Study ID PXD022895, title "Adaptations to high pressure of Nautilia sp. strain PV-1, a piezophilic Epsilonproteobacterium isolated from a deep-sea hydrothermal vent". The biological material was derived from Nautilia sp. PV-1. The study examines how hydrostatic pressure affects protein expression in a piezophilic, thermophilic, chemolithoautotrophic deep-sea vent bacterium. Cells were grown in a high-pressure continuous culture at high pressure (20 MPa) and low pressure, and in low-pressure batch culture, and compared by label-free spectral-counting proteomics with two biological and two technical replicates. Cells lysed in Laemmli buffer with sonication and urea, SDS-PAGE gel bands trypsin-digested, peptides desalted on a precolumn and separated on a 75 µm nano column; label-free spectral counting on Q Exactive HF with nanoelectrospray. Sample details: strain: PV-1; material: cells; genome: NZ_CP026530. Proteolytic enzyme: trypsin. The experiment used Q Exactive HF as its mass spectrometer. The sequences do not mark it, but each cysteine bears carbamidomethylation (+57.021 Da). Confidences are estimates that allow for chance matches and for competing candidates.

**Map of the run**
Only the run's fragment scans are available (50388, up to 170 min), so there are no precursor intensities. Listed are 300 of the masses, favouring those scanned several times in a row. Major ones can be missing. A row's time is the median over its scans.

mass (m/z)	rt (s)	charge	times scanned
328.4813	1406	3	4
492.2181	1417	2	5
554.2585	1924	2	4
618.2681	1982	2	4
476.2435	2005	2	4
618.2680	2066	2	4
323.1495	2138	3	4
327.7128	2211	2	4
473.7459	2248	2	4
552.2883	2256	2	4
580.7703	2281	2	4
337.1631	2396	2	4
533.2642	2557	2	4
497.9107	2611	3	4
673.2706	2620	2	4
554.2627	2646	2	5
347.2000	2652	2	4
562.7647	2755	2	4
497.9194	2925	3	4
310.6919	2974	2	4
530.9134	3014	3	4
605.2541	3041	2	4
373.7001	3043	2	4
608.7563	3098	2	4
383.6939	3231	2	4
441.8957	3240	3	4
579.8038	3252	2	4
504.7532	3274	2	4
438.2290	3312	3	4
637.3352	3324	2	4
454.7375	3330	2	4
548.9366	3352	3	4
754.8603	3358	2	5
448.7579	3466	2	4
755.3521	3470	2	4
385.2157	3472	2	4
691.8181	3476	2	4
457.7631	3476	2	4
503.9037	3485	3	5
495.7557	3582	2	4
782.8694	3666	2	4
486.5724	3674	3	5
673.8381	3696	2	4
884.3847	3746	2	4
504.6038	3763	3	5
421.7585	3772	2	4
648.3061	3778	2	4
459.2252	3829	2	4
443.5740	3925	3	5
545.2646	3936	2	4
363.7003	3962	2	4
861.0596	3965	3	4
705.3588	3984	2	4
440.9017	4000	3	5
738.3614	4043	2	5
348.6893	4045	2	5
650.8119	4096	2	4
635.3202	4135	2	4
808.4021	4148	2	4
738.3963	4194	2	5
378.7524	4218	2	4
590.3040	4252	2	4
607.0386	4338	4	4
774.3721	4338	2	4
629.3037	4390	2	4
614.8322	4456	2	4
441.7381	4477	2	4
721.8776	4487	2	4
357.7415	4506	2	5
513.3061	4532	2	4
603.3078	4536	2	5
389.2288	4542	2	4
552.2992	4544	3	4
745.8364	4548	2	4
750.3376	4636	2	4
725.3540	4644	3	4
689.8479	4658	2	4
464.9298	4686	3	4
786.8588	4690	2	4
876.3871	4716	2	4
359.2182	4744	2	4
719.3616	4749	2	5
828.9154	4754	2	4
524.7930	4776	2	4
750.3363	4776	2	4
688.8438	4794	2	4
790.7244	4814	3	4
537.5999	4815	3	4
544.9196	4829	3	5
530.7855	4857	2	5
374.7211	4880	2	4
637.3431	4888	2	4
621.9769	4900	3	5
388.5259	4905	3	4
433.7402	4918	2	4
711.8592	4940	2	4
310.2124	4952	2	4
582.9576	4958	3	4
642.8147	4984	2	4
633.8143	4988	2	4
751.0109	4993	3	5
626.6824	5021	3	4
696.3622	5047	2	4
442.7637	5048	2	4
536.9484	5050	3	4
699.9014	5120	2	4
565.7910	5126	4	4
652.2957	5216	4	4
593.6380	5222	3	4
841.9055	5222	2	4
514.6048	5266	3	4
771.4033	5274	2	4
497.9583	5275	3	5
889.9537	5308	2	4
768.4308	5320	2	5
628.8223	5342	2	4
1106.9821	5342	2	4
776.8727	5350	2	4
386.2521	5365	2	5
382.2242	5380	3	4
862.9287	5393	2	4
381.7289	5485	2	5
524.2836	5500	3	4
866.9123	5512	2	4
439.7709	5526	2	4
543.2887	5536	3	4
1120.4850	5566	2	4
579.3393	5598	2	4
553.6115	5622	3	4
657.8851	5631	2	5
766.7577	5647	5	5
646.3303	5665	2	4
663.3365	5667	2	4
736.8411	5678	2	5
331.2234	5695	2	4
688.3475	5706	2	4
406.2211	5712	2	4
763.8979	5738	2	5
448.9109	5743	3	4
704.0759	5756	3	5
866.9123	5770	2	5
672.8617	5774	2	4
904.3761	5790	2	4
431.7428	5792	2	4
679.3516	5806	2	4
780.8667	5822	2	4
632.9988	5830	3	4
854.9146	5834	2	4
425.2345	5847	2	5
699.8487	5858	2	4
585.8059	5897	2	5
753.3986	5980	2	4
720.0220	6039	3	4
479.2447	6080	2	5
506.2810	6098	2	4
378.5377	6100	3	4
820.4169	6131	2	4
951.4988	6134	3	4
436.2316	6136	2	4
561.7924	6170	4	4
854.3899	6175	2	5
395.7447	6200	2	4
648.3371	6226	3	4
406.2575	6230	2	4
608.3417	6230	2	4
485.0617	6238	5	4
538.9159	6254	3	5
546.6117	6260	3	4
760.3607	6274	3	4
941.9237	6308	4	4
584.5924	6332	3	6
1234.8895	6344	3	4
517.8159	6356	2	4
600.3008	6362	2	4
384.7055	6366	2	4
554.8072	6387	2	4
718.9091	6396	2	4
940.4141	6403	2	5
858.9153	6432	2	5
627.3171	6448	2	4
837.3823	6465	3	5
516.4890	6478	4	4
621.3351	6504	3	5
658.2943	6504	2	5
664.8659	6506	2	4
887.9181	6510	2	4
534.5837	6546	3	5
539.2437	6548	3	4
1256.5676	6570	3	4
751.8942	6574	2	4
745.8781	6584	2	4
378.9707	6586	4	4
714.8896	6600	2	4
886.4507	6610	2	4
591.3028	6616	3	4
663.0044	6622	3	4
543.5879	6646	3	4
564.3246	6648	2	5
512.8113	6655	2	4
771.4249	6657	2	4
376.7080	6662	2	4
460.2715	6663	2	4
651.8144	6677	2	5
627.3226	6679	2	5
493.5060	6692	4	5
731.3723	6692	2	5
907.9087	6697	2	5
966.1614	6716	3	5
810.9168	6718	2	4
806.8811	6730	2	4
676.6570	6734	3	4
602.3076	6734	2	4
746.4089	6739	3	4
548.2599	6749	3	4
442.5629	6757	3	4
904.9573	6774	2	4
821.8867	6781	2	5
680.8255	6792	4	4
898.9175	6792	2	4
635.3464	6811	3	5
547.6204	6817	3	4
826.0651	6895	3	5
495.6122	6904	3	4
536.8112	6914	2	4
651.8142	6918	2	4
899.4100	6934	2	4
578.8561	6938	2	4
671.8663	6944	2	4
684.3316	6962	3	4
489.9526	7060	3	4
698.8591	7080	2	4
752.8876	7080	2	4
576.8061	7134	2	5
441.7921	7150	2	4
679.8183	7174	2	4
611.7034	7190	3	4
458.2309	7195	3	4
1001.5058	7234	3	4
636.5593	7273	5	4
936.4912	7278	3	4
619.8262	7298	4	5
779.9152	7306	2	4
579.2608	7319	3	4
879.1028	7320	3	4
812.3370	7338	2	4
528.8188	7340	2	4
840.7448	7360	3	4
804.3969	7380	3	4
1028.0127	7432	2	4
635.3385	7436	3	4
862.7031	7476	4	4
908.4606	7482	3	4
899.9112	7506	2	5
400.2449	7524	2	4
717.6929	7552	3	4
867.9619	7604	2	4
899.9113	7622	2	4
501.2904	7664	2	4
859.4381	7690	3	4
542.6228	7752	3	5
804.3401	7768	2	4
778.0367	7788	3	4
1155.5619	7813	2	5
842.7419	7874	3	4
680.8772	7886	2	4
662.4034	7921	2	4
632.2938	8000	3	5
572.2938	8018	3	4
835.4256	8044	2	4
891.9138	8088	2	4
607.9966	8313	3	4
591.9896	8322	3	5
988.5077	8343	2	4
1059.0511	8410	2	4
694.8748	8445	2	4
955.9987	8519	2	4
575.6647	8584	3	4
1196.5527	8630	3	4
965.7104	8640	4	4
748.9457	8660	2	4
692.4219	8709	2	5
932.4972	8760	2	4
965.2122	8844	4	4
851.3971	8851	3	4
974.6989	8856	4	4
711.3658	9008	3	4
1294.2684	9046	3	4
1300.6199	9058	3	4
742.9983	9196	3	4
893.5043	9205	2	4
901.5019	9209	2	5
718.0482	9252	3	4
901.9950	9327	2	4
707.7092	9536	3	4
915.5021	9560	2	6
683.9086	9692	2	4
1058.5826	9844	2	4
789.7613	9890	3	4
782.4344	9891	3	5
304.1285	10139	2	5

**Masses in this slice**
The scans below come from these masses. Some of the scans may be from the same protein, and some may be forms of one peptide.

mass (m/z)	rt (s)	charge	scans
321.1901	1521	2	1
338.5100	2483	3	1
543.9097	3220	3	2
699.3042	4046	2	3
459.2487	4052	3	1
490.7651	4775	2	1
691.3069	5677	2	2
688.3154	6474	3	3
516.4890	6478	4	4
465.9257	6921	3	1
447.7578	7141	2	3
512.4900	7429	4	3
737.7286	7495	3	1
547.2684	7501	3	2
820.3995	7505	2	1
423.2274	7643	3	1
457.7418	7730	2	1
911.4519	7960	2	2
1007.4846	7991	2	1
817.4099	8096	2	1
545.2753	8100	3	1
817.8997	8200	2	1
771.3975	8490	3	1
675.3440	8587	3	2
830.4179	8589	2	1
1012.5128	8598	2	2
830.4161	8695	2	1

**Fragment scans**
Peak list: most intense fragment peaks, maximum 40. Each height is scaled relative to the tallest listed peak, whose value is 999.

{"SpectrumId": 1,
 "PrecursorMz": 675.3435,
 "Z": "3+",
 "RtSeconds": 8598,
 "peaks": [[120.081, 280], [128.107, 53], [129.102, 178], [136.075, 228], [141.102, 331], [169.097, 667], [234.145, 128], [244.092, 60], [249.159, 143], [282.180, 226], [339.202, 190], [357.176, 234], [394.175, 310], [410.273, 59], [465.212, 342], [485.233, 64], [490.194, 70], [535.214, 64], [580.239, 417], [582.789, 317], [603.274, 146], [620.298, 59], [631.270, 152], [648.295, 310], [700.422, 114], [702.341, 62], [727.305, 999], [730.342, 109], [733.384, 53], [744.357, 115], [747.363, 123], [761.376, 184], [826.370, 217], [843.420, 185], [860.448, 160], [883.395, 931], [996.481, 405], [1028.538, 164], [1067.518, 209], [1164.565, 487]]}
Best hit: VYGANE[Methyl]LVPALGVFDACSK
Conf.: favoured, 80%
Not ruled out: other (outside chance, 20%)
Source protein: Twin-arginine translocation pathway signal (NAMH_0875, B9L9H0, Nautilia profundicola), if the peptide is right
Annotation:
m/z 120.081: immonium F
m/z 129.102: y1-18
m/z 136.075: immonium Y
m/z 141.102: int. PA-28
m/z 169.097: int. PA
m/z 234.145: y2
m/z 282.180: int. PAL
m/z 339.202: int. PALG
m/z 394.175: y3
m/z 465.212: y4
m/z 580.239: y5
m/z 582.789: y11(2+)
m/z 620.298: a6
m/z 631.270: b6-17
m/z 648.295: b6
m/z 727.305: y6
m/z 733.384: a7
m/z 744.357: b7-17
m/z 761.376: b7
m/z 826.370: y7
m/z 843.420: b8-17
m/z 860.448: b8
m/z 883.395: y8
m/z 996.481: y9
m/z 1028.538: b10
m/z 1067.518: y10
m/z 1164.565: y11

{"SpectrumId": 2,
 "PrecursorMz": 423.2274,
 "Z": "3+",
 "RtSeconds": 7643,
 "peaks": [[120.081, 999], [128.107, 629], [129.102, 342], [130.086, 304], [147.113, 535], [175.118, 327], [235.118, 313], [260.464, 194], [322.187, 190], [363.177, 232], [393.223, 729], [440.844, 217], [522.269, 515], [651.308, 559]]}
Best hit: KLDFLEEAFR
Conf.: secure, 98%
Not ruled out: none in contention
Source protein: ADP/GDP-polyphosphate phosphotransferase (NAMH_0823, B9L9B8, Nautilia profundicola)
Annotation:
m/z 120.081: immonium F
m/z 175.118: y1
m/z 322.187: y2
m/z 393.223: y3
m/z 522.269: y4
m/z 651.308: y5

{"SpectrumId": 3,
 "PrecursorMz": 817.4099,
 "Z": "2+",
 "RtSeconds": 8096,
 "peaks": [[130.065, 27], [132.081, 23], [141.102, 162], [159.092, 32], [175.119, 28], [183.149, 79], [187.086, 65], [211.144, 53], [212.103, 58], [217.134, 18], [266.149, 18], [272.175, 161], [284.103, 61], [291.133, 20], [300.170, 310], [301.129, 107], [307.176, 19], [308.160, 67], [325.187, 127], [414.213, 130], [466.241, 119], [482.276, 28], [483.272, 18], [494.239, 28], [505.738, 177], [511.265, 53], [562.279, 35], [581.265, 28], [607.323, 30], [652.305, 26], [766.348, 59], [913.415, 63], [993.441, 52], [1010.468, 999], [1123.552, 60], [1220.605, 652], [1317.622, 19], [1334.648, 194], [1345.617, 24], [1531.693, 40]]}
Best hit: LWNPLPFNADYQR
Conf.: secure, 99%
Not ruled out: none in contention
Source protein: Transglutaminase family protein (NAMH_1291, B9L5P6, Nautilia profundicola)
Annotation:
m/z 159.092: immonium W
m/z 175.119: y1
m/z 183.149: int. PL-28
m/z 211.144: int. PL
m/z 212.103: int. NP
m/z 272.175: a2
m/z 300.170: b2
m/z 301.129: int. WN
m/z 325.187: int. NPL
m/z 414.213: b3
m/z 466.241: y3
m/z 483.272: a4
m/z 494.239: b4-17
m/z 505.738: y8(2+)
m/z 511.265: b4
m/z 562.279: y9(2+)
m/z 581.265: y4
m/z 607.323: b5-17
m/z 652.305: y5
m/z 766.348: y6
m/z 913.415: y7
m/z 993.441: y8-17
m/z 1010.468: y8
m/z 1123.552: y9
m/z 1220.605: y10
m/z 1317.622: y11-17
m/z 1334.648: y11

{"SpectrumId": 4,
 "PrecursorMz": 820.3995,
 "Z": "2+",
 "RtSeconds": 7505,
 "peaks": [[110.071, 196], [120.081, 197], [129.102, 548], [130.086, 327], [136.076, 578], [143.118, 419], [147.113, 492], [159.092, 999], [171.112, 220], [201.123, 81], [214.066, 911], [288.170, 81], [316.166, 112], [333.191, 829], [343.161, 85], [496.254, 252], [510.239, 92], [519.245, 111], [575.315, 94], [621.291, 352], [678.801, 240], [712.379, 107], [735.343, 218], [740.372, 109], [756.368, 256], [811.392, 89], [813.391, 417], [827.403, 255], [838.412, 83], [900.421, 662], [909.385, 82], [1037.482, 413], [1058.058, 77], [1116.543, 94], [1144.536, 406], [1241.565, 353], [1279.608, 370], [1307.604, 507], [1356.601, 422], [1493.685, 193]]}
Best hit: GLIDGFHSGPYYWK
Conf.: secure, 99%
Not ruled out: none in contention
Source protein: Twin-arginine translocation pathway signal (NAMH_0875, B9L9H0, Nautilia profundicola)
Annotation:
m/z 110.071: immonium H
m/z 120.081: immonium F
m/z 129.102: y1-18
m/z 130.086: y1-17
m/z 136.076: immonium Y
m/z 143.118: a2
m/z 147.113: y1
m/z 159.092: immonium W
m/z 171.112: b2
m/z 316.166: y2-17
m/z 333.191: y2
m/z 496.254: y3
m/z 510.239: y8-18(2+)
m/z 519.245: y8(2+)
m/z 621.291: y10(2+)
m/z 678.801: y11(2+)
m/z 712.379: a7
m/z 735.343: y12(2+)
m/z 740.372: b7
m/z 756.368: y5
m/z 811.392: precursor-18(2+)
m/z 813.391: y6
m/z 827.403: b8
m/z 900.421: y7
m/z 1037.482: y8
m/z 1116.543: a11
m/z 1144.536: b11
m/z 1241.565: y10
m/z 1279.608: a12
m/z 1307.604: b12
m/z 1356.601: y11
m/z 1493.685: b13

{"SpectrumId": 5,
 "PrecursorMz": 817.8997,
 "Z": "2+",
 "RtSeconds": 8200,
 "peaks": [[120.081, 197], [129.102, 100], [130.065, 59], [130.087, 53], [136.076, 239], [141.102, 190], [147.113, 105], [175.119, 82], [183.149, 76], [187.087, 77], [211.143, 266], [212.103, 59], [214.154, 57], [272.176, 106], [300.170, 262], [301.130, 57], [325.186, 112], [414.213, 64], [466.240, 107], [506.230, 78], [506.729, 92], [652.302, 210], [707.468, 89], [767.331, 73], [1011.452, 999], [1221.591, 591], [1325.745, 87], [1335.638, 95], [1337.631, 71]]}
Compared with scan 3, the neutral mass is about 0.98 Da heavier. Shared peaks include that scan's b2, b3, y1, y3 and y5. Moved by the same mass, divided by the ion's charge: scan 3's y6 to 767.331, y8 to 1011.452, y8(2+) to 506.230, y10 to 1221.591, y11 to 1335.638.
Best hit: LWNPLPFN[Deamidated]ADYQR
Conf.: secure, 99%
Not ruled out: none in contention
Source protein: Transglutaminase family protein (NAMH_1291, B9L5P6, Nautilia profundicola)
Annotation:
m/z 120.081: immonium F
m/z 136.076: immonium Y
m/z 175.119: y1
m/z 183.149: int. PL-28
m/z 211.143: int. PL
m/z 212.103: int. NP
m/z 272.176: a2
m/z 300.170: b2
m/z 301.130: int. WN
m/z 325.186: int. NPL
m/z 414.213: b3
m/z 466.240: y3
m/z 506.230: y8(2+)
m/z 506.729: y8(2+) isotope
m/z 652.302: y5
m/z 767.331: y6
m/z 1011.452: y8
m/z 1221.591: y10
m/z 1335.638: y11

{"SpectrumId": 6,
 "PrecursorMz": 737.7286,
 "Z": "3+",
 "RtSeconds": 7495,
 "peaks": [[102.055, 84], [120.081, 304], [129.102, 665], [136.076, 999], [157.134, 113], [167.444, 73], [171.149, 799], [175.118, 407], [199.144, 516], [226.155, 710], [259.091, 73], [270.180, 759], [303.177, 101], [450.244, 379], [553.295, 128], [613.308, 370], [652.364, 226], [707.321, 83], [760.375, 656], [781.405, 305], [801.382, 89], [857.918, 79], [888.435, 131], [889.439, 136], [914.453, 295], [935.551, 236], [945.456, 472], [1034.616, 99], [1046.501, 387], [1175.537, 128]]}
Best hit: VVALPKPTEVETGQFYFQR selected as M+2
Conf.: secure, 99%
Not ruled out: none in contention
Source protein: ADP/GDP-polyphosphate phosphotransferase (NAMH_0823, B9L9B8, Nautilia profundicola)
Annotation:
m/z 102.055: immonium E
m/z 120.081: immonium F
m/z 136.076: immonium Y
m/z 171.149: a2
m/z 175.118: y1
m/z 199.144: b2
m/z 226.155: int. PK
m/z 270.180: b3
m/z 303.177: y2
m/z 450.244: y3
m/z 553.295: int. PKPTE
m/z 613.308: y4
m/z 652.364: b13-18(2+)
m/z 760.375: y5
m/z 801.382: y13(2+)
m/z 888.435: y6
m/z 889.439: y6 isotope
m/z 935.551: b9
m/z 945.456: y7
m/z 1034.616: b10
m/z 1046.501: y8
m/z 1175.537: y9

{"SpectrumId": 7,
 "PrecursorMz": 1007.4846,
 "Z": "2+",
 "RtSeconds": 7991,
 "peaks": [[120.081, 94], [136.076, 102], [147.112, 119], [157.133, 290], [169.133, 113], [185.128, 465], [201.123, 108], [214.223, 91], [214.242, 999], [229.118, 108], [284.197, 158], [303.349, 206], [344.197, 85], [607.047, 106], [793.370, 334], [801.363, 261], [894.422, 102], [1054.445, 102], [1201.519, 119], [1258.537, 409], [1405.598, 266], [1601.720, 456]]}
Best hit: AIVEPVFGFCTPEQYEK
Conf.: secure, 99%
Not ruled out: none in contention
Source protein: ADP/GDP-polyphosphate phosphotransferase (NAMH_0823, B9L9B8, Nautilia profundicola)
Annotation:
m/z 120.081: immonium F
m/z 136.076: immonium Y
m/z 147.112: y1
m/z 157.133: a2
m/z 185.128: b2
m/z 201.123: int. VE-28
m/z 229.118: int. VE
m/z 284.197: b3
m/z 344.197: int. PVF
m/z 793.370: y6
m/z 801.363: y13(2+)
m/z 894.422: y7
m/z 1054.445: y8
m/z 1201.519: y9
m/z 1258.537: y10
m/z 1405.598: y11
m/z 1601.720: y13

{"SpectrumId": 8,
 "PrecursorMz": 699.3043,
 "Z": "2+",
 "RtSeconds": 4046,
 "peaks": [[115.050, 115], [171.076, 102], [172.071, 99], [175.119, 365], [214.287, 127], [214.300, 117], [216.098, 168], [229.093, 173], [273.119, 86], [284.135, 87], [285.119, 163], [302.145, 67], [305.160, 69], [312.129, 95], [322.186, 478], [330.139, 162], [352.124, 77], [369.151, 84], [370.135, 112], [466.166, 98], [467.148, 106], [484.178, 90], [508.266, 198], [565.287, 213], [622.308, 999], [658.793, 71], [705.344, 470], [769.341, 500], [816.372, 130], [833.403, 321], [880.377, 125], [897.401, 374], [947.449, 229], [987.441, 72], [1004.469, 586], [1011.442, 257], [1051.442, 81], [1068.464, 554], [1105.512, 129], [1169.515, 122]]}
Best hit: GGNTGNQM[Oxidation]GGWFR
Conf.: secure, 99%
Not ruled out: none in contention
Source protein: Twin-arginine translocation pathway signal (NAMH_0875, B9L9H0, Nautilia profundicola)
Annotation:
m/z 115.050: b2
m/z 172.071: int. GN
m/z 175.119: y1
m/z 216.098: int. NT
m/z 229.093: b3
m/z 273.119: int. GNT
m/z 302.145: a4
m/z 305.160: y2-17
m/z 312.129: b4-18
m/z 322.186: y2
m/z 330.139: b4
m/z 369.151: b5-18
m/z 370.135: b5-17
m/z 484.178: b6-17
m/z 508.266: y3
m/z 565.287: y4
m/z 622.308: y5
m/z 705.344: y6-64
m/z 769.341: y6
m/z 833.403: y7-64
m/z 880.377: y7-17
m/z 897.401: y7
m/z 947.449: y8-64
m/z 1004.469: y9-64
m/z 1011.442: y8
m/z 1051.442: y9-17
m/z 1068.464: y9
m/z 1105.512: y10-64
m/z 1169.515: y10

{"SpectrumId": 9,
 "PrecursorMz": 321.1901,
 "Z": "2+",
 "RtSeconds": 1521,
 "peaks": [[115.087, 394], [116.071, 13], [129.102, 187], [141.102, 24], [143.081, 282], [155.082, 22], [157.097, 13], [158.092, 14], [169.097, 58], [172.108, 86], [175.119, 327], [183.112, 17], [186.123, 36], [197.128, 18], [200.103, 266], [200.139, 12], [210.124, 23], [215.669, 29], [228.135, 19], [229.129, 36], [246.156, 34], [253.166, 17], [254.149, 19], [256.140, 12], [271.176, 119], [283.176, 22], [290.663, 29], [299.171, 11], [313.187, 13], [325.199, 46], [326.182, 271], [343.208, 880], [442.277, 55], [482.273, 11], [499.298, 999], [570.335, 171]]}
Best hit: AAGVPAR
Conf.: secure, 99%
Not ruled out: none in contention
Source protein: Transglutaminase family protein (NAMH_1291, B9L5P6, Nautilia profundicola)
Annotation:
m/z 115.087: a2
m/z 129.102: int. GV-28
m/z 141.102: int. PA-28
m/z 143.081: b2
m/z 157.097: int. GV
m/z 158.092: y1-17
m/z 169.097: int. PA
m/z 172.108: a3
m/z 175.119: y1
m/z 197.128: int. VP
m/z 200.103: b3
m/z 228.135: int. AGV
m/z 229.129: y2-17
m/z 246.156: y2
m/z 254.149: int. GVP
m/z 271.176: a4
m/z 299.171: b4
m/z 325.199: y3-18
m/z 326.182: y3-17
m/z 343.208: y3
m/z 442.277: y4
m/z 482.273: y5-17
m/z 499.298: y5
m/z 570.335: y6

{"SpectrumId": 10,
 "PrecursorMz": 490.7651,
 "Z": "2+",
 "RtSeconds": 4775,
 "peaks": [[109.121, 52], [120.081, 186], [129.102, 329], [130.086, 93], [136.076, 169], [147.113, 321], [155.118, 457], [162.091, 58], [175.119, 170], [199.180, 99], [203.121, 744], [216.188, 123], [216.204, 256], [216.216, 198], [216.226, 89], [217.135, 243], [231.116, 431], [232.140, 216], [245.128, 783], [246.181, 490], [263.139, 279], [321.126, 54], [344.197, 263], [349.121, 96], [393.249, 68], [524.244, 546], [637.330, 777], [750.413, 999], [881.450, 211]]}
Best hit: VMIIYEGR
Conf.: secure, 99%
Not ruled out: none in contention
Source protein: ADP/GDP-polyphosphate phosphotransferase (NAMH_0823, B9L9B8, Nautilia profundicola)
Annotation:
m/z 136.076: immonium Y
m/z 175.119: y1
m/z 203.121: a2
m/z 231.116: b2
m/z 232.140: y2
m/z 344.197: b3
m/z 524.244: y4
m/z 637.330: y5
m/z 750.413: y6
m/z 881.450: y7

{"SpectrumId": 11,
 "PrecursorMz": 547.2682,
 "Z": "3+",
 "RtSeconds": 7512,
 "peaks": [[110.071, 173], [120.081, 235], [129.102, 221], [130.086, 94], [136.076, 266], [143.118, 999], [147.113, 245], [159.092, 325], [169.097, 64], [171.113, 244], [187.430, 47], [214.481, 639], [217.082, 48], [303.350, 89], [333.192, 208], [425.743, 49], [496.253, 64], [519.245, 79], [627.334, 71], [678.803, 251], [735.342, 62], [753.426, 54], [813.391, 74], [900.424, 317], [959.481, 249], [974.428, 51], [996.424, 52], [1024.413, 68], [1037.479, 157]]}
The same neutral mass as scan 4, in a different charge state and at about the same time. Recurring here: scan 4's y2, y3, y6, y7, y8, y8(2+), y11(2+) and y12(2+).
Best hit: GLIDGFHSGPYYWK
Conf.: secure, 99%
Not ruled out: none in contention
Source protein: Twin-arginine translocation pathway signal (NAMH_0875, B9L9H0, Nautilia profundicola)
Annotation:
m/z 110.071: immonium H
m/z 120.081: immonium F
m/z 129.102: y1-18
m/z 130.086: y1-17
m/z 136.076: immonium Y
m/z 143.118: a2
m/z 147.113: y1
m/z 159.092: immonium W
m/z 171.113: b2
m/z 333.192: y2
m/z 496.253: y3
m/z 519.245: y8(2+)
m/z 678.803: y11(2+)
m/z 735.342: y12(2+)
m/z 813.391: y6
m/z 900.424: y7
m/z 1037.479: y8

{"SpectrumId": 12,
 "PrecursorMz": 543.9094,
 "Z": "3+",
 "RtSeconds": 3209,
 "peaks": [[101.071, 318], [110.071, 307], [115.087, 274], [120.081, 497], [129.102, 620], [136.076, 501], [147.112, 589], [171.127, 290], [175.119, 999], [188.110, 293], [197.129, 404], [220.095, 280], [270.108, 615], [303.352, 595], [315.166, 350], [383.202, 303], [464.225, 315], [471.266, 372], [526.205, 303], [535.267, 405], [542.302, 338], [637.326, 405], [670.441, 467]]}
Best hit: no reliable match

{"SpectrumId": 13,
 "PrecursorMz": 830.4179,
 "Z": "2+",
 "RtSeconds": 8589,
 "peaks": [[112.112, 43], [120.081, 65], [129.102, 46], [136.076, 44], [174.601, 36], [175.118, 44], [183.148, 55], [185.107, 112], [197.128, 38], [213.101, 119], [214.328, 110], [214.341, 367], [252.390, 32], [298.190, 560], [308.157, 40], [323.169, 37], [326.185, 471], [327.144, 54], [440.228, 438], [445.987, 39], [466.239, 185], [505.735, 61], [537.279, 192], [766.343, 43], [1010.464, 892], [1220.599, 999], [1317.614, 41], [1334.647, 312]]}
Compared with scan 3, this peptide measures about 26.02 Da heavier. Recurring here: scan 3's y1, y3, y6, y8, y8(2+), y10 and y11. Shifted by that mass: that scan's b2 to 326.185, b3 to 440.228, b4 to 537.279.
Best hit: [Delta:H(2)C(2)]-LWNPLPFNADYQR
Conf.: probable, 85%
Not ruled out: other (outside chance, 15%)
Source protein: Transglutaminase family protein (NAMH_1291, B9L5P6, Nautilia profundicola)
Annotation:
m/z 112.112: a1
m/z 120.081: immonium F
m/z 136.076: immonium Y
m/z 175.118: y1
m/z 298.190: a2
m/z 326.185: b2
m/z 440.228: b3
m/z 466.239: y3
m/z 505.735: y8(2+)
m/z 537.279: b4
m/z 766.343: y6
m/z 1010.464: y8
m/z 1220.599: y10
m/z 1317.614: y11-17
m/z 1334.647: y11

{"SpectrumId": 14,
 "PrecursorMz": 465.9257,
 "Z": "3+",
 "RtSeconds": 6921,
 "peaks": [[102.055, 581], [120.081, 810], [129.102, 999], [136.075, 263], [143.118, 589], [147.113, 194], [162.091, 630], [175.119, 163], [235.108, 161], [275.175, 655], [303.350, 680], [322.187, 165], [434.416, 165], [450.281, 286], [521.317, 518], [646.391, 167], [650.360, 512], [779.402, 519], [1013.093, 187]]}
Relative to scan 2, this peptide measures about 128.09 Da heavier. Shifted by that mass: that scan's y2 to 450.281 (y3 here), y3 to 521.317 (y4 here), y4 to 650.360 (y5 here), y5 to 779.402 (y6 here).
Best hit: KLDFLEEAFRK
Conf.: secure, 98%
Not ruled out: none in contention
Source protein: ADP/GDP-polyphosphate phosphotransferase (NAMH_0823, B9L9B8, Nautilia profundicola)
Annotation:
m/z 102.055: immonium E
m/z 120.081: immonium F
m/z 129.102: y1-18
m/z 147.113: y1
m/z 450.281: y3
m/z 521.317: y4
m/z 650.360: y5
m/z 779.402: y6

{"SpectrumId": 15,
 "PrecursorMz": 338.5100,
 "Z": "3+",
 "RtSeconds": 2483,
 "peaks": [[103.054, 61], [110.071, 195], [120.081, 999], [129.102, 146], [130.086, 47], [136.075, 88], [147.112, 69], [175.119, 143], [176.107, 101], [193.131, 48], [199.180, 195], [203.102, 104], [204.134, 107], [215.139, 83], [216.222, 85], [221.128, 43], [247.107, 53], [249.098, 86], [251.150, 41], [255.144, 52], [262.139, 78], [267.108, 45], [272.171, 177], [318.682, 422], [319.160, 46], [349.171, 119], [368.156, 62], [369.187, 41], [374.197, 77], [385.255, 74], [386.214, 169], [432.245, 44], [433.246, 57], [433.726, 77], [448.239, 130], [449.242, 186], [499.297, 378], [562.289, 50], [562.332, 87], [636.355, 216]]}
Best hit: FTEHLNPR
Conf.: secure, 99%
Not ruled out: none in contention
Source protein: ADP/GDP-polyphosphate phosphotransferase (NAMH_0823, B9L9B8, Nautilia profundicola)
Annotation:
m/z 110.071: immonium H
m/z 120.081: immonium F
m/z 175.119: y1
m/z 221.128: a2
m/z 249.098: int. EH-18
m/z 251.150: int. HL
m/z 255.144: y2-17
m/z 267.108: int. EH
m/z 272.171: y2
m/z 318.682: y5(2+)
m/z 368.156: int. TEH
m/z 369.187: y3-17
m/z 374.197: y6-18(2+)
m/z 386.214: y3
m/z 433.726: y7(2+)
m/z 499.297: y4
m/z 636.355: y5

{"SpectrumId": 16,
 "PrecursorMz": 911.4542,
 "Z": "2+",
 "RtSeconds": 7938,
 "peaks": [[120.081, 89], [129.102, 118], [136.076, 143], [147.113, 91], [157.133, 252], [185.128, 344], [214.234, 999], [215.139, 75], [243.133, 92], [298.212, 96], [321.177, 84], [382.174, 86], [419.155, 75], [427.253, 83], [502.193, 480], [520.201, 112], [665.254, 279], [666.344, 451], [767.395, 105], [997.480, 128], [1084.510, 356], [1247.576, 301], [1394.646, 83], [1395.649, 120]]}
Best hit: AILEFYSTETPFTSSK selected as M+1
Conf.: secure, 99%
Not ruled out: none in contention
Source protein: UvrABC system protein C (uvrC, B9L9T8, Nautilia profundicola)
Annotation:
m/z 120.081: immonium F
m/z 129.102: y1-18
m/z 136.076: immonium Y
m/z 147.113: y1
m/z 157.133: a2
m/z 185.128: b2
m/z 215.139: int. LE-28
m/z 243.133: int. LE
m/z 298.212: b3
m/z 321.177: y3
m/z 427.253: b4
m/z 666.344: y6
m/z 767.395: y7
m/z 997.480: y9
m/z 1084.510: y10
m/z 1247.576: y11
m/z 1394.646: y12
m/z 1395.649: y12 isotope

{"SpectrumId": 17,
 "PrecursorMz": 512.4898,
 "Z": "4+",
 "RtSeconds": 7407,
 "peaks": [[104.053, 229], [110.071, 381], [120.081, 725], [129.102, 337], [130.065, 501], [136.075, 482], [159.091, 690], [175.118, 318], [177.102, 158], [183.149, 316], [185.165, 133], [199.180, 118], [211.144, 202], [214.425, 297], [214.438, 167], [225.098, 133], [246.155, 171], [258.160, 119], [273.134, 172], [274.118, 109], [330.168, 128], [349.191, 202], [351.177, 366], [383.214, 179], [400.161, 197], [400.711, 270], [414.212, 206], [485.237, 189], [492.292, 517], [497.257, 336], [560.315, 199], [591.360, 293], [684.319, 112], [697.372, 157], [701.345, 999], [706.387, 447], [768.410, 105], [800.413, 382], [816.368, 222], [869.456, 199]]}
Best hit: YLHSWEMNWVGFNHAR
Conf.: secure, 99%
Not ruled out: none in contention
Source protein: Transglutaminase family protein (NAMH_1291, B9L5P6, Nautilia profundicola)
Annotation:
m/z 104.053: immonium M
m/z 110.071: immonium H
m/z 120.081: immonium F
m/z 136.075: immonium Y
m/z 159.091: immonium W
m/z 175.118: y1
m/z 225.098: int. HS
m/z 246.155: y2
m/z 274.118: int. SW
m/z 351.177: y6(2+)
m/z 383.214: y3
m/z 400.711: y7(2+)
m/z 414.212: b3
m/z 485.237: y8-17(2+)
m/z 497.257: y4
m/z 684.319: y6-17
m/z 701.345: y6
m/z 800.413: y7
m/z 816.368: b6

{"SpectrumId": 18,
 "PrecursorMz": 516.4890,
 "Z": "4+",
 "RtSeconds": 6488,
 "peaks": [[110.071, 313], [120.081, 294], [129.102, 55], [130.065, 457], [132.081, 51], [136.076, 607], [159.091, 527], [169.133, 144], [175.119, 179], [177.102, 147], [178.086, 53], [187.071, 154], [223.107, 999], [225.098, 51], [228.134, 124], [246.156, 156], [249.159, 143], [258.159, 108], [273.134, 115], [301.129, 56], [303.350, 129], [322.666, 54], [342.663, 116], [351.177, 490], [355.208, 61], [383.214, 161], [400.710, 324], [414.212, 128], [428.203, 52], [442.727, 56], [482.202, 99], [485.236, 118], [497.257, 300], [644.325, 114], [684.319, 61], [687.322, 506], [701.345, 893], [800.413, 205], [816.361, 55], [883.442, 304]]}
Compared with scan 17, the neutral mass is about 16.00 Da heavier. Recurring here: scan 17's y1, y2, y3, y4, y6, y6(2+), y7 and y7(2+).
Best hit: YLHSWEM[Oxidation]NWVGFNHAR
Conf.: secure, 99%
Not ruled out: none in contention
Source protein: Transglutaminase family protein (NAMH_1291, B9L5P6, Nautilia profundicola)
Annotation:
m/z 110.071: immonium H
m/z 120.081: immonium F
m/z 136.076: immonium Y
m/z 159.091: immonium W
m/z 175.119: y1
m/z 225.098: int. HS
m/z 246.156: y2
m/z 249.159: a2
m/z 273.134: int. NW-28
m/z 301.129: int. NW
m/z 322.666: y5(2+)
m/z 342.663: y6-17(2+)
m/z 351.177: y6(2+)
m/z 383.214: y3
m/z 400.710: y7(2+)
m/z 414.212: b3
m/z 482.202: b7(2+)
m/z 485.236: y8-17(2+)
m/z 497.257: y4
m/z 644.325: y5
m/z 684.319: y6-17
m/z 687.322: b5
m/z 701.345: y6
m/z 800.413: y7
m/z 816.361: b6

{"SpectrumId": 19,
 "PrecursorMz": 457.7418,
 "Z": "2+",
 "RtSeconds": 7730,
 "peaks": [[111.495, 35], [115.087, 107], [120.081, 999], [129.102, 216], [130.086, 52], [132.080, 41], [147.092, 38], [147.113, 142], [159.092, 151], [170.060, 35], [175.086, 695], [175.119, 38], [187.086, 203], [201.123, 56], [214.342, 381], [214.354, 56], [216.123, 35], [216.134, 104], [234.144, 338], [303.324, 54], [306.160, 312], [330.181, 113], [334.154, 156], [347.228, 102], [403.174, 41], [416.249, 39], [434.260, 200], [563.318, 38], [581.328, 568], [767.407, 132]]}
Best hit: FWFSISK
Conf.: secure, 99%
Not ruled out: none in contention
Source protein: ADP/GDP-polyphosphate phosphotransferase (NAMH_0823, B9L9B8, Nautilia profundicola)
Annotation:
m/z 120.081: immonium F
m/z 129.102: y1-18
m/z 130.086: y1-17
m/z 147.113: y1
m/z 159.092: immonium W
m/z 201.123: int. SI
m/z 216.134: y2-18
m/z 234.144: y2
m/z 306.160: a2
m/z 334.154: b2
m/z 347.228: y3
m/z 416.249: y4-18
m/z 434.260: y4
m/z 563.318: y5-18
m/z 581.328: y5
m/z 767.407: y6

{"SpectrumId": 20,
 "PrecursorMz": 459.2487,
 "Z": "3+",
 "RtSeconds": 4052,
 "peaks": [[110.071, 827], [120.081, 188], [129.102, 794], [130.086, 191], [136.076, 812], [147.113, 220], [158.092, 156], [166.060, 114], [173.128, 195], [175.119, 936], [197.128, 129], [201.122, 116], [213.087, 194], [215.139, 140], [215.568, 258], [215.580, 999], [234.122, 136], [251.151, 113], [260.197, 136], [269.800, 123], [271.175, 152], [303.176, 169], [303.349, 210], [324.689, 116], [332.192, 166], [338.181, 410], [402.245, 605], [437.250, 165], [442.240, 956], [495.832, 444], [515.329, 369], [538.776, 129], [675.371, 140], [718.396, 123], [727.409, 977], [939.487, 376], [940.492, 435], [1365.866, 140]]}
Best hit: VSLHPDPDIVQR
Conf.: secure, 99%
Not ruled out: none in contention
Source protein: ADP/GDP-polyphosphate phosphotransferase (NAMH_0823, B9L9B8, Nautilia profundicola)
Annotation:
m/z 110.071: immonium H
m/z 158.092: y1-17
m/z 175.119: y1
m/z 303.176: y2
m/z 338.181: int. SLH
m/z 402.245: y3
m/z 437.250: b4
m/z 515.329: y4
m/z 538.776: y9(2+)
m/z 727.409: y6
m/z 939.487: y8
m/z 940.492: y8 isotope

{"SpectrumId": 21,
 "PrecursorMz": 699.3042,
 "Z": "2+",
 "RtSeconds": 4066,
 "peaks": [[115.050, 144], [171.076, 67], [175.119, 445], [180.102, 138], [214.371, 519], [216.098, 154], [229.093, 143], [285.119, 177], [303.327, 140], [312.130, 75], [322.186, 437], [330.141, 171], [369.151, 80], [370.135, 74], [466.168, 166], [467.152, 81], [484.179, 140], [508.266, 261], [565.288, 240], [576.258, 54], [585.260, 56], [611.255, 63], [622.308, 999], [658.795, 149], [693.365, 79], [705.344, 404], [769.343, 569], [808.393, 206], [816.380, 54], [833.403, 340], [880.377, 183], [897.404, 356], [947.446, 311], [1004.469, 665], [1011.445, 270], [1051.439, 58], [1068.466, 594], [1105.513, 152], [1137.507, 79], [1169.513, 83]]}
The same precursor as scan 8 and at about the same time. Recurring here: scan 8's y3, y4, y5, y6, y7, y8, y9 and y10.
Best hit: GGNTGNQM[Oxidation]GGWFR
Conf.: secure, 99%
Not ruled out: none in contention
Source protein: Twin-arginine translocation pathway signal (NAMH_0875, B9L9H0, Nautilia profundicola)
Annotation:
m/z 115.050: b2
m/z 175.119: y1
m/z 216.098: int. NT
m/z 229.093: b3
m/z 312.130: b4-18
m/z 322.186: y2
m/z 330.141: b4
m/z 369.151: b5-18
m/z 370.135: b5-17
m/z 484.179: b6-17
m/z 508.266: y3
m/z 565.288: y4
m/z 576.258: y10-18(2+)
m/z 585.260: y10(2+)
m/z 611.255: b7-18
m/z 622.308: y5
m/z 705.344: y6-64
m/z 769.343: y6
m/z 833.403: y7-64
m/z 880.377: y7-17
m/z 897.404: y7
m/z 947.446: y8-64
m/z 1004.469: y9-64
m/z 1011.445: y8
m/z 1051.439: y9-17
m/z 1068.466: y9
m/z 1105.513: y10-64
m/z 1169.513: y10

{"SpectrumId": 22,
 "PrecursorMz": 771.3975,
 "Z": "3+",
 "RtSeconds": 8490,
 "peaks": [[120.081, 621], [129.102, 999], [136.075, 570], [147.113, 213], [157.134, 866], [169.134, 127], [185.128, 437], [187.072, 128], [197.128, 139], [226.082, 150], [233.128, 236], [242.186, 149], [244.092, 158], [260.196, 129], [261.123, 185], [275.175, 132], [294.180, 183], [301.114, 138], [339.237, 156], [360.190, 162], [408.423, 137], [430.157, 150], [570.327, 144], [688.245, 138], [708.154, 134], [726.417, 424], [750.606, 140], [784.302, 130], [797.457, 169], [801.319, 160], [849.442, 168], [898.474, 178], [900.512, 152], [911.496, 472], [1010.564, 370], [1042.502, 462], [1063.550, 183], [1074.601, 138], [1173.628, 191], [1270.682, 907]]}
Best hit: DANEEELKIPYVNAGVYLFK
Conf.: secure, 99%
Not ruled out: none in contention
Source protein: Bifunctional protein GlmU (glmU, B9LAA1, Nautilia profundicola)
Annotation:
m/z 120.081: immonium F
m/z 129.102: y1-18
m/z 136.075: immonium Y
m/z 147.113: y1
m/z 187.072: b2
m/z 226.082: int. NE-18
m/z 233.128: int. PY-28
m/z 242.186: int. LK
m/z 244.092: int. NE
m/z 261.123: int. PY
m/z 294.180: y2
m/z 301.114: b3
m/z 339.237: int. KIP
m/z 360.190: int. PYV
m/z 430.157: b4
m/z 570.327: y4
m/z 688.245: b6
m/z 726.417: y6
m/z 784.302: b7-17
m/z 797.457: y7
m/z 801.319: b7
m/z 911.496: y8
m/z 1010.564: y9
m/z 1042.502: b9
m/z 1063.550: y18(2+)
m/z 1173.628: y10
m/z 1270.682: y11

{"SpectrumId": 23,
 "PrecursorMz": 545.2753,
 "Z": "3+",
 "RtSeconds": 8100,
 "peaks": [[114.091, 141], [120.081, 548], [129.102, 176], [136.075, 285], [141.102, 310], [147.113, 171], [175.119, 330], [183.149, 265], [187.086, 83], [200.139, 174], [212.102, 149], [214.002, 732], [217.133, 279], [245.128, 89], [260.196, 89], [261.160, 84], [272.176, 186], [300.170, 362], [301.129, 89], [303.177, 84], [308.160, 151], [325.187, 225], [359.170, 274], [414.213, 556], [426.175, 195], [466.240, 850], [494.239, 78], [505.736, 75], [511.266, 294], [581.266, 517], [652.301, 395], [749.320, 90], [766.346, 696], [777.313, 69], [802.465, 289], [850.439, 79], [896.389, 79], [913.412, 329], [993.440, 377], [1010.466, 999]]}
Same neutral mass as scan 3, in a different charge state and at about the same time. The peaks in common include scan 3's y1, y3, y4, y5, y6, y7, y8 and y8(2+).
Best hit: LWNPLPFNADYQR
Conf.: secure, 99%
Not ruled out: none in contention
Source protein: Transglutaminase family protein (NAMH_1291, B9L5P6, Nautilia profundicola)
Annotation:
m/z 120.081: immonium F
m/z 136.075: immonium Y
m/z 175.119: y1
m/z 212.102: int. NP
m/z 217.133: int. PF-28
m/z 245.128: int. PF
m/z 272.176: a2
m/z 300.170: b2
m/z 301.129: int. WN
m/z 303.177: y2
m/z 325.187: int. NPL
m/z 359.170: int. PFN
m/z 414.213: b3
m/z 466.240: y3
m/z 494.239: b4-17
m/z 505.736: y8(2+)
m/z 511.266: b4
m/z 581.266: y4
m/z 652.301: y5
m/z 749.320: y6-17
m/z 766.346: y6
m/z 896.389: y7-17
m/z 913.412: y7
m/z 993.440: y8-17
m/z 1010.466: y8

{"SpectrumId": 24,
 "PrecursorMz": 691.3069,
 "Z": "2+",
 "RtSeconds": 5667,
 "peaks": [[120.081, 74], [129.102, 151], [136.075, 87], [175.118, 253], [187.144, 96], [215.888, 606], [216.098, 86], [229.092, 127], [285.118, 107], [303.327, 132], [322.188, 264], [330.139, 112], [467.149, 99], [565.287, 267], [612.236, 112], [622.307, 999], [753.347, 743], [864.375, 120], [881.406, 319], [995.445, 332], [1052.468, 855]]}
Relative to scan 21, the neutral mass is about 15.99 Da lighter. Shared peaks include that scan's b3, b4, y1, y2, y4 and y5. Moved by the same mass: scan 21's y6 to 753.347, y7 to 881.406, y8 to 995.445, y9 to 1052.468.
Best hit: GGNTGNQMGGWFR
Conf.: secure, 99%
Not ruled out: none in contention
Source protein: Twin-arginine translocation pathway signal (NAMH_0875, B9L9H0, Nautilia profundicola)
Annotation:
m/z 120.081: immonium F
m/z 175.118: y1
m/z 216.098: int. NT
m/z 229.092: b3
m/z 322.188: y2
m/z 330.139: b4
m/z 565.287: y4
m/z 612.236: b7-17
m/z 622.307: y5
m/z 753.347: y6
m/z 864.375: y7-17
m/z 881.406: y7
m/z 995.445: y8
m/z 1052.468: y9

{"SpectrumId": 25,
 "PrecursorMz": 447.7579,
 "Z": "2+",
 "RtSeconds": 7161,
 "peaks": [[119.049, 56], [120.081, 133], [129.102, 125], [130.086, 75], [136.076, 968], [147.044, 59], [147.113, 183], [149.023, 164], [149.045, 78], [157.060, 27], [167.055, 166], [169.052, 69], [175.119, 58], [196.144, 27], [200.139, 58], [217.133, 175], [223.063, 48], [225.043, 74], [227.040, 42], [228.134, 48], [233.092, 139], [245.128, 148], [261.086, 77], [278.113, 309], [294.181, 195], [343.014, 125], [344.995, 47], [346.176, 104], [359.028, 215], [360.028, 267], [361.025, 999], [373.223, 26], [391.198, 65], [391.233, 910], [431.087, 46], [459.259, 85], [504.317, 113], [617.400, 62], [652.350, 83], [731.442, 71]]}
Best hit: YNLIPFK
Conf.: secure, 99%
Not ruled out: none in contention
Source protein: Twin-arginine translocation pathway signal (NAMH_0875, B9L9H0, Nautilia profundicola)
Annotation:
m/z 120.081: immonium F
m/z 129.102: y1-18
m/z 130.086: y1-17
m/z 136.076: immonium Y
m/z 147.113: y1
m/z 200.139: int. NL-28
m/z 217.133: int. PF-28
m/z 228.134: int. NL
m/z 245.128: int. PF
m/z 261.086: b2-17
m/z 278.113: b2
m/z 294.181: y2
m/z 373.223: y3-18
m/z 391.198: b3
m/z 391.233: y3
m/z 504.317: y4
m/z 617.400: y5
m/z 731.442: y6

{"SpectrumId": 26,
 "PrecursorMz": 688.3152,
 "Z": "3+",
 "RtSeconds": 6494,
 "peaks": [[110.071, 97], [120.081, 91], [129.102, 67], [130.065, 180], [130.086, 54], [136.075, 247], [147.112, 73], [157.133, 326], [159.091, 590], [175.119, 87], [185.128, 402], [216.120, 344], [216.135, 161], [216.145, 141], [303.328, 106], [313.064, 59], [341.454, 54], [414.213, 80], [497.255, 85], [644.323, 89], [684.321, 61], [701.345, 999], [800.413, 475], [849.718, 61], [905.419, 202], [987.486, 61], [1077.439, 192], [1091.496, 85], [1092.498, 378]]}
Same neutral mass as scan 18, in a different charge state and at about the same time. Recurring here: scan 18's b3, y1, y4, y5, y6 and y7.
Best hit: YLHSWEM[Oxidation]NWVGFNHAR
Conf.: probable, 90%
Not ruled out: none in contention
Source protein: Transglutaminase family protein (NAMH_1291, B9L5P6, Nautilia profundicola)
Annotation:
m/z 110.071: immonium H
m/z 120.081: immonium F
m/z 136.075: immonium Y
m/z 159.091: immonium W
m/z 175.119: y1
m/z 414.213: b3
m/z 497.255: y4
m/z 644.323: y5
m/z 684.321: y6-17
m/z 701.345: y6
m/z 800.413: y7
m/z 1077.439: b8

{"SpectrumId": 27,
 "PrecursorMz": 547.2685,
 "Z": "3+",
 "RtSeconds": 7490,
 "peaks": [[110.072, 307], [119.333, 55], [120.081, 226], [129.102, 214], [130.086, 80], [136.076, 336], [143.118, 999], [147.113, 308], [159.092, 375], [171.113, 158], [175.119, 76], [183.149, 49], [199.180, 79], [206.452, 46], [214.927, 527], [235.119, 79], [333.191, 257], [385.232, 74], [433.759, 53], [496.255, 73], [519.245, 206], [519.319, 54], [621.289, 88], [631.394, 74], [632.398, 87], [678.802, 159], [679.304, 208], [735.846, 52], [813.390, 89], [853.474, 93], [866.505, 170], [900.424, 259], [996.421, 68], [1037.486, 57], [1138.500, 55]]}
Same neutral mass as scan 4, in a different charge state and at about the same time. Shared peaks include scan 4's y2, y3, y6, y7, y8, y8(2+), y10(2+) and y11(2+).
Best hit: GLIDGFHSGPYYWK
Conf.: secure, 99%
Not ruled out: none in contention
Source protein: Twin-arginine translocation pathway signal (NAMH_0875, B9L9H0, Nautilia profundicola)
Annotation:
m/z 110.072: immonium H
m/z 120.081: immonium F
m/z 129.102: y1-18
m/z 130.086: y1-17
m/z 136.076: immonium Y
m/z 143.118: a2
m/z 147.113: y1
m/z 159.092: immonium W
m/z 171.113: b2
m/z 333.191: y2
m/z 496.255: y3
m/z 519.245: y8(2+)
m/z 621.289: y10(2+)
m/z 678.802: y11(2+)
m/z 679.304: y11(2+) isotope
m/z 813.390: y6
m/z 900.424: y7
m/z 1037.486: y8

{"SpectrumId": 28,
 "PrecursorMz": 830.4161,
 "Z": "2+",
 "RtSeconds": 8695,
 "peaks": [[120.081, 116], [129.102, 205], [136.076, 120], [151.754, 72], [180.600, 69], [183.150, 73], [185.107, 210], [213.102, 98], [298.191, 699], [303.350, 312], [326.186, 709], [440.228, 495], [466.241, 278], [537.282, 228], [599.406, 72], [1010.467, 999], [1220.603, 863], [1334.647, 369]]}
Best hit: [Delta:H(2)C(2)]-LWNPLPFNADYQR
Conf.: outside chance, 35%
Not ruled out: other (favoured, 65%)
Source protein: Transglutaminase family protein (NAMH_1291, B9L5P6, Nautilia profundicola), if the peptide is right
Annotation:
m/z 120.081: immonium F
m/z 136.076: immonium Y
m/z 298.191: a2
m/z 326.186: b2
m/z 440.228: b3
m/z 466.241: y3
m/z 537.282: b4
m/z 1010.467: y8
m/z 1220.603: y10
m/z 1334.647: y11

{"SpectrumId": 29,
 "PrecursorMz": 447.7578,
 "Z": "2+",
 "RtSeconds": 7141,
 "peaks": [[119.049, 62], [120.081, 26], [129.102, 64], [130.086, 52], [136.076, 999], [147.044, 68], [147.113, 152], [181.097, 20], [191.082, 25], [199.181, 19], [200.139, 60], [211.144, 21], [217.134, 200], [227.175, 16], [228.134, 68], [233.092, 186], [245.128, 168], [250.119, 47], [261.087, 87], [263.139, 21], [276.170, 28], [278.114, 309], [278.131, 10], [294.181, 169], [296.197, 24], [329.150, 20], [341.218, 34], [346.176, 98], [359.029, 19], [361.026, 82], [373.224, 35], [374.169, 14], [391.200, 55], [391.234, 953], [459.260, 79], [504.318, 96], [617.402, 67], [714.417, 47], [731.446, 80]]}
The same precursor as scan 25 and at about the same time. Shared peaks include that scan's b2, b3, y1, y2, y3, y4, y5 and y6.
Best hit: YNLIPFK
Conf.: secure, 99%
Not ruled out: none in contention
Source protein: Twin-arginine translocation pathway signal (NAMH_0875, B9L9H0, Nautilia profundicola)
Annotation:
m/z 120.081: immonium F
m/z 129.102: y1-18
m/z 130.086: y1-17
m/z 136.076: immonium Y
m/z 147.113: y1
m/z 199.181: int. LI-28
m/z 200.139: int. NL-28
m/z 211.144: int. IP
m/z 217.134: int. PF-28
m/z 227.175: int. LI
m/z 228.134: int. NL
m/z 245.128: int. PF
m/z 250.119: a2
m/z 261.087: b2-17
m/z 276.170: y2-18
m/z 278.114: b2
m/z 294.181: y2
m/z 341.218: int. NLI
m/z 373.224: y3-18
m/z 374.169: b3-17
m/z 391.200: b3
m/z 391.234: y3
m/z 504.318: y4
m/z 617.402: y5
m/z 714.417: y6-17
m/z 731.446: y6

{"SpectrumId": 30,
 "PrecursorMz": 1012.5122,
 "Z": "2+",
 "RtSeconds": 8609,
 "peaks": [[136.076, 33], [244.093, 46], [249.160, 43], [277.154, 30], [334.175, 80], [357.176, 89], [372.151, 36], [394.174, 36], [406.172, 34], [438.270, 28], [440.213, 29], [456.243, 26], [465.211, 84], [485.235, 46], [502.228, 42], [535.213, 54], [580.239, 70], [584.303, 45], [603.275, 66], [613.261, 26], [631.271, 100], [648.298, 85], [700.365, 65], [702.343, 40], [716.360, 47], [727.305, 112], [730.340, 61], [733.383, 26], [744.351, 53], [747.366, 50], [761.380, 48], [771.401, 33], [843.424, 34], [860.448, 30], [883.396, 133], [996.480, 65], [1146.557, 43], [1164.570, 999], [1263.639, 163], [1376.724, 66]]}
Best hit: unidentified

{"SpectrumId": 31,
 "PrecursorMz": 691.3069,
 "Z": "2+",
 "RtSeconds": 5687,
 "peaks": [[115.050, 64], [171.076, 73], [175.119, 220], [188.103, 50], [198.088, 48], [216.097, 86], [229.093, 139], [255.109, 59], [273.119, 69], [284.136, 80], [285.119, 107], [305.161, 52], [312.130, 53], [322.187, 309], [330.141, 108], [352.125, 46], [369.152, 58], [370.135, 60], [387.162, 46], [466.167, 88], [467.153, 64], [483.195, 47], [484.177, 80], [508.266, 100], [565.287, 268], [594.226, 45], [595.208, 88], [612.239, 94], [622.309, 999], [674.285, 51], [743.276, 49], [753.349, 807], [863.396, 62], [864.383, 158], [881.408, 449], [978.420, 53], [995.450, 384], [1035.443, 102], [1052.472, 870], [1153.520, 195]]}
Same precursor as scan 24 and at about the same time. Recurring here: scan 24's y1, y2, y4, y5, y6, y7, y8 and y9.
Best hit: GGNTGNQMGGWFR
Conf.: secure, 99%
Not ruled out: none in contention
Source protein: Twin-arginine translocation pathway signal (NAMH_0875, B9L9H0, Nautilia profundicola)
Annotation:
m/z 115.050: b2
m/z 175.119: y1
m/z 188.103: int. NT-28
m/z 198.088: int. NT-18
m/z 216.097: int. NT
m/z 229.093: b3
m/z 255.109: int. GNT-18
m/z 273.119: int. GNT
m/z 305.161: y2-17
m/z 312.130: b4-18
m/z 322.187: y2
m/z 330.141: b4
m/z 369.152: b5-18
m/z 370.135: b5-17
m/z 387.162: b5
m/z 483.195: b6-18
m/z 484.177: b6-17
m/z 508.266: y3
m/z 565.287: y4
m/z 612.239: b7-17
m/z 622.309: y5
m/z 743.276: b8-17
m/z 753.349: y6
m/z 864.383: y7-17
m/z 881.408: y7
m/z 978.420: y8-17
m/z 995.450: y8
m/z 1035.443: y9-17
m/z 1052.472: y9
m/z 1153.520: y10

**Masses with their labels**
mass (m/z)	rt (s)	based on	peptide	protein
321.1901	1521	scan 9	AAGVPAR	Transglutaminase family protein (B9L5P6)
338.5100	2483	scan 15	FTEHLNPR	ADP/GDP-polyphosphate phosphotransferase (B9L9B8)
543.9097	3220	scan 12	unknown	-
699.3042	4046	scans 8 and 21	GGNTGNQM[Oxidation]GGWFR	Twin-arginine translocation pathway signal (B9L9H0)
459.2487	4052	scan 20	VSLHPDPDIVQR	ADP/GDP-polyphosphate phosphotransferase (B9L9B8)
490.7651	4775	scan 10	VMIIYEGR	ADP/GDP-polyphosphate phosphotransferase (B9L9B8)
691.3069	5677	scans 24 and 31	GGNTGNQMGGWFR	Twin-arginine translocation pathway signal (B9L9H0)
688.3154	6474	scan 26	YLHSWEM[Oxidation]NWVGFNHAR	Transglutaminase family protein (B9L5P6)
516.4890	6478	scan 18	YLHSWEM[Oxidation]NWVGFNHAR	Transglutaminase family protein (B9L5P6)
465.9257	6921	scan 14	KLDFLEEAFRK	ADP/GDP-polyphosphate phosphotransferase (B9L9B8)
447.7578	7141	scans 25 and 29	YNLIPFK	Twin-arginine translocation pathway signal (B9L9H0)
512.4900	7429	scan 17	YLHSWEMNWVGFNHAR	Transglutaminase family protein (B9L5P6)
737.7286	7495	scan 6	VVALPKPTEVETGQFYFQR selected as M+2	ADP/GDP-polyphosphate phosphotransferase (B9L9B8)
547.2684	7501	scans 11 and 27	GLIDGFHSGPYYWK	Twin-arginine translocation pathway signal (B9L9H0)
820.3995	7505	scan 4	GLIDGFHSGPYYWK	Twin-arginine translocation pathway signal (B9L9H0)
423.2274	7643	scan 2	KLDFLEEAFR	ADP/GDP-polyphosphate phosphotransferase (B9L9B8)
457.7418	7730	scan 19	FWFSISK	ADP/GDP-polyphosphate phosphotransferase (B9L9B8)
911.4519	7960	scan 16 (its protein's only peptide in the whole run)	AILEFYSTETPFTSSK selected as M+1	uvrC (rests on one peptide)
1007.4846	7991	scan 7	AIVEPVFGFCTPEQYEK	ADP/GDP-polyphosphate phosphotransferase (B9L9B8)
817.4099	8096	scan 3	LWNPLPFNADYQR	Transglutaminase family protein (B9L5P6)
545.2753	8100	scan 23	LWNPLPFNADYQR	Transglutaminase family protein (B9L5P6)
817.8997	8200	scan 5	LWNPLPFN[Deamidated]ADYQR	Transglutaminase family protein (B9L5P6)
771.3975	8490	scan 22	DANEEELKIPYVNAGVYLFK	glmU
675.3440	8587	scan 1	VYGANE[Methyl]LVPALGVFDACSK (uncertain)	Twin-arginine translocation pathway signal (B9L9H0), if the peptide is right
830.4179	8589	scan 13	[Delta:H(2)C(2)]-LWNPLPFNADYQR	Transglutaminase family protein (B9L5P6)
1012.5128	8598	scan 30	unknown	-
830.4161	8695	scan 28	[Delta:H(2)C(2)]-LWNPLPFNADYQR (only a guess)	Transglutaminase family protein (B9L5P6), if the peptide is right

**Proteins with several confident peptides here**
- Scans 2, 6, 7, 10, 14, 15, 19 and 20: 8 peptides of ADP/GDP-polyphosphate phosphotransferase (NAMH_0823, B9L9B8, Nautilia profundicola). These scans cover residues 23-33, 83-90, 102-109, 113-131, 153-169, 191-197 and 282-293 of its 302 residues.
- Scans 3, 5, 9, 13, 17, 18, 23 and 26: 3 peptides of Transglutaminase family protein (NAMH_1291, B9L5P6, Nautilia profundicola). These scans cover residues 51-63, 228-234 and 309-324 of its 370 residues. Scan 28 may belong here too.
- Scans 4, 8, 11, 21, 24, 25, 27, 29 and 31: 3 peptides of Twin-arginine translocation pathway signal (NAMH_0875, B9L9H0, Nautilia profundicola). These scans cover residues 87-100 and 141-160 of its 361 residues. Scan 1 may belong here too.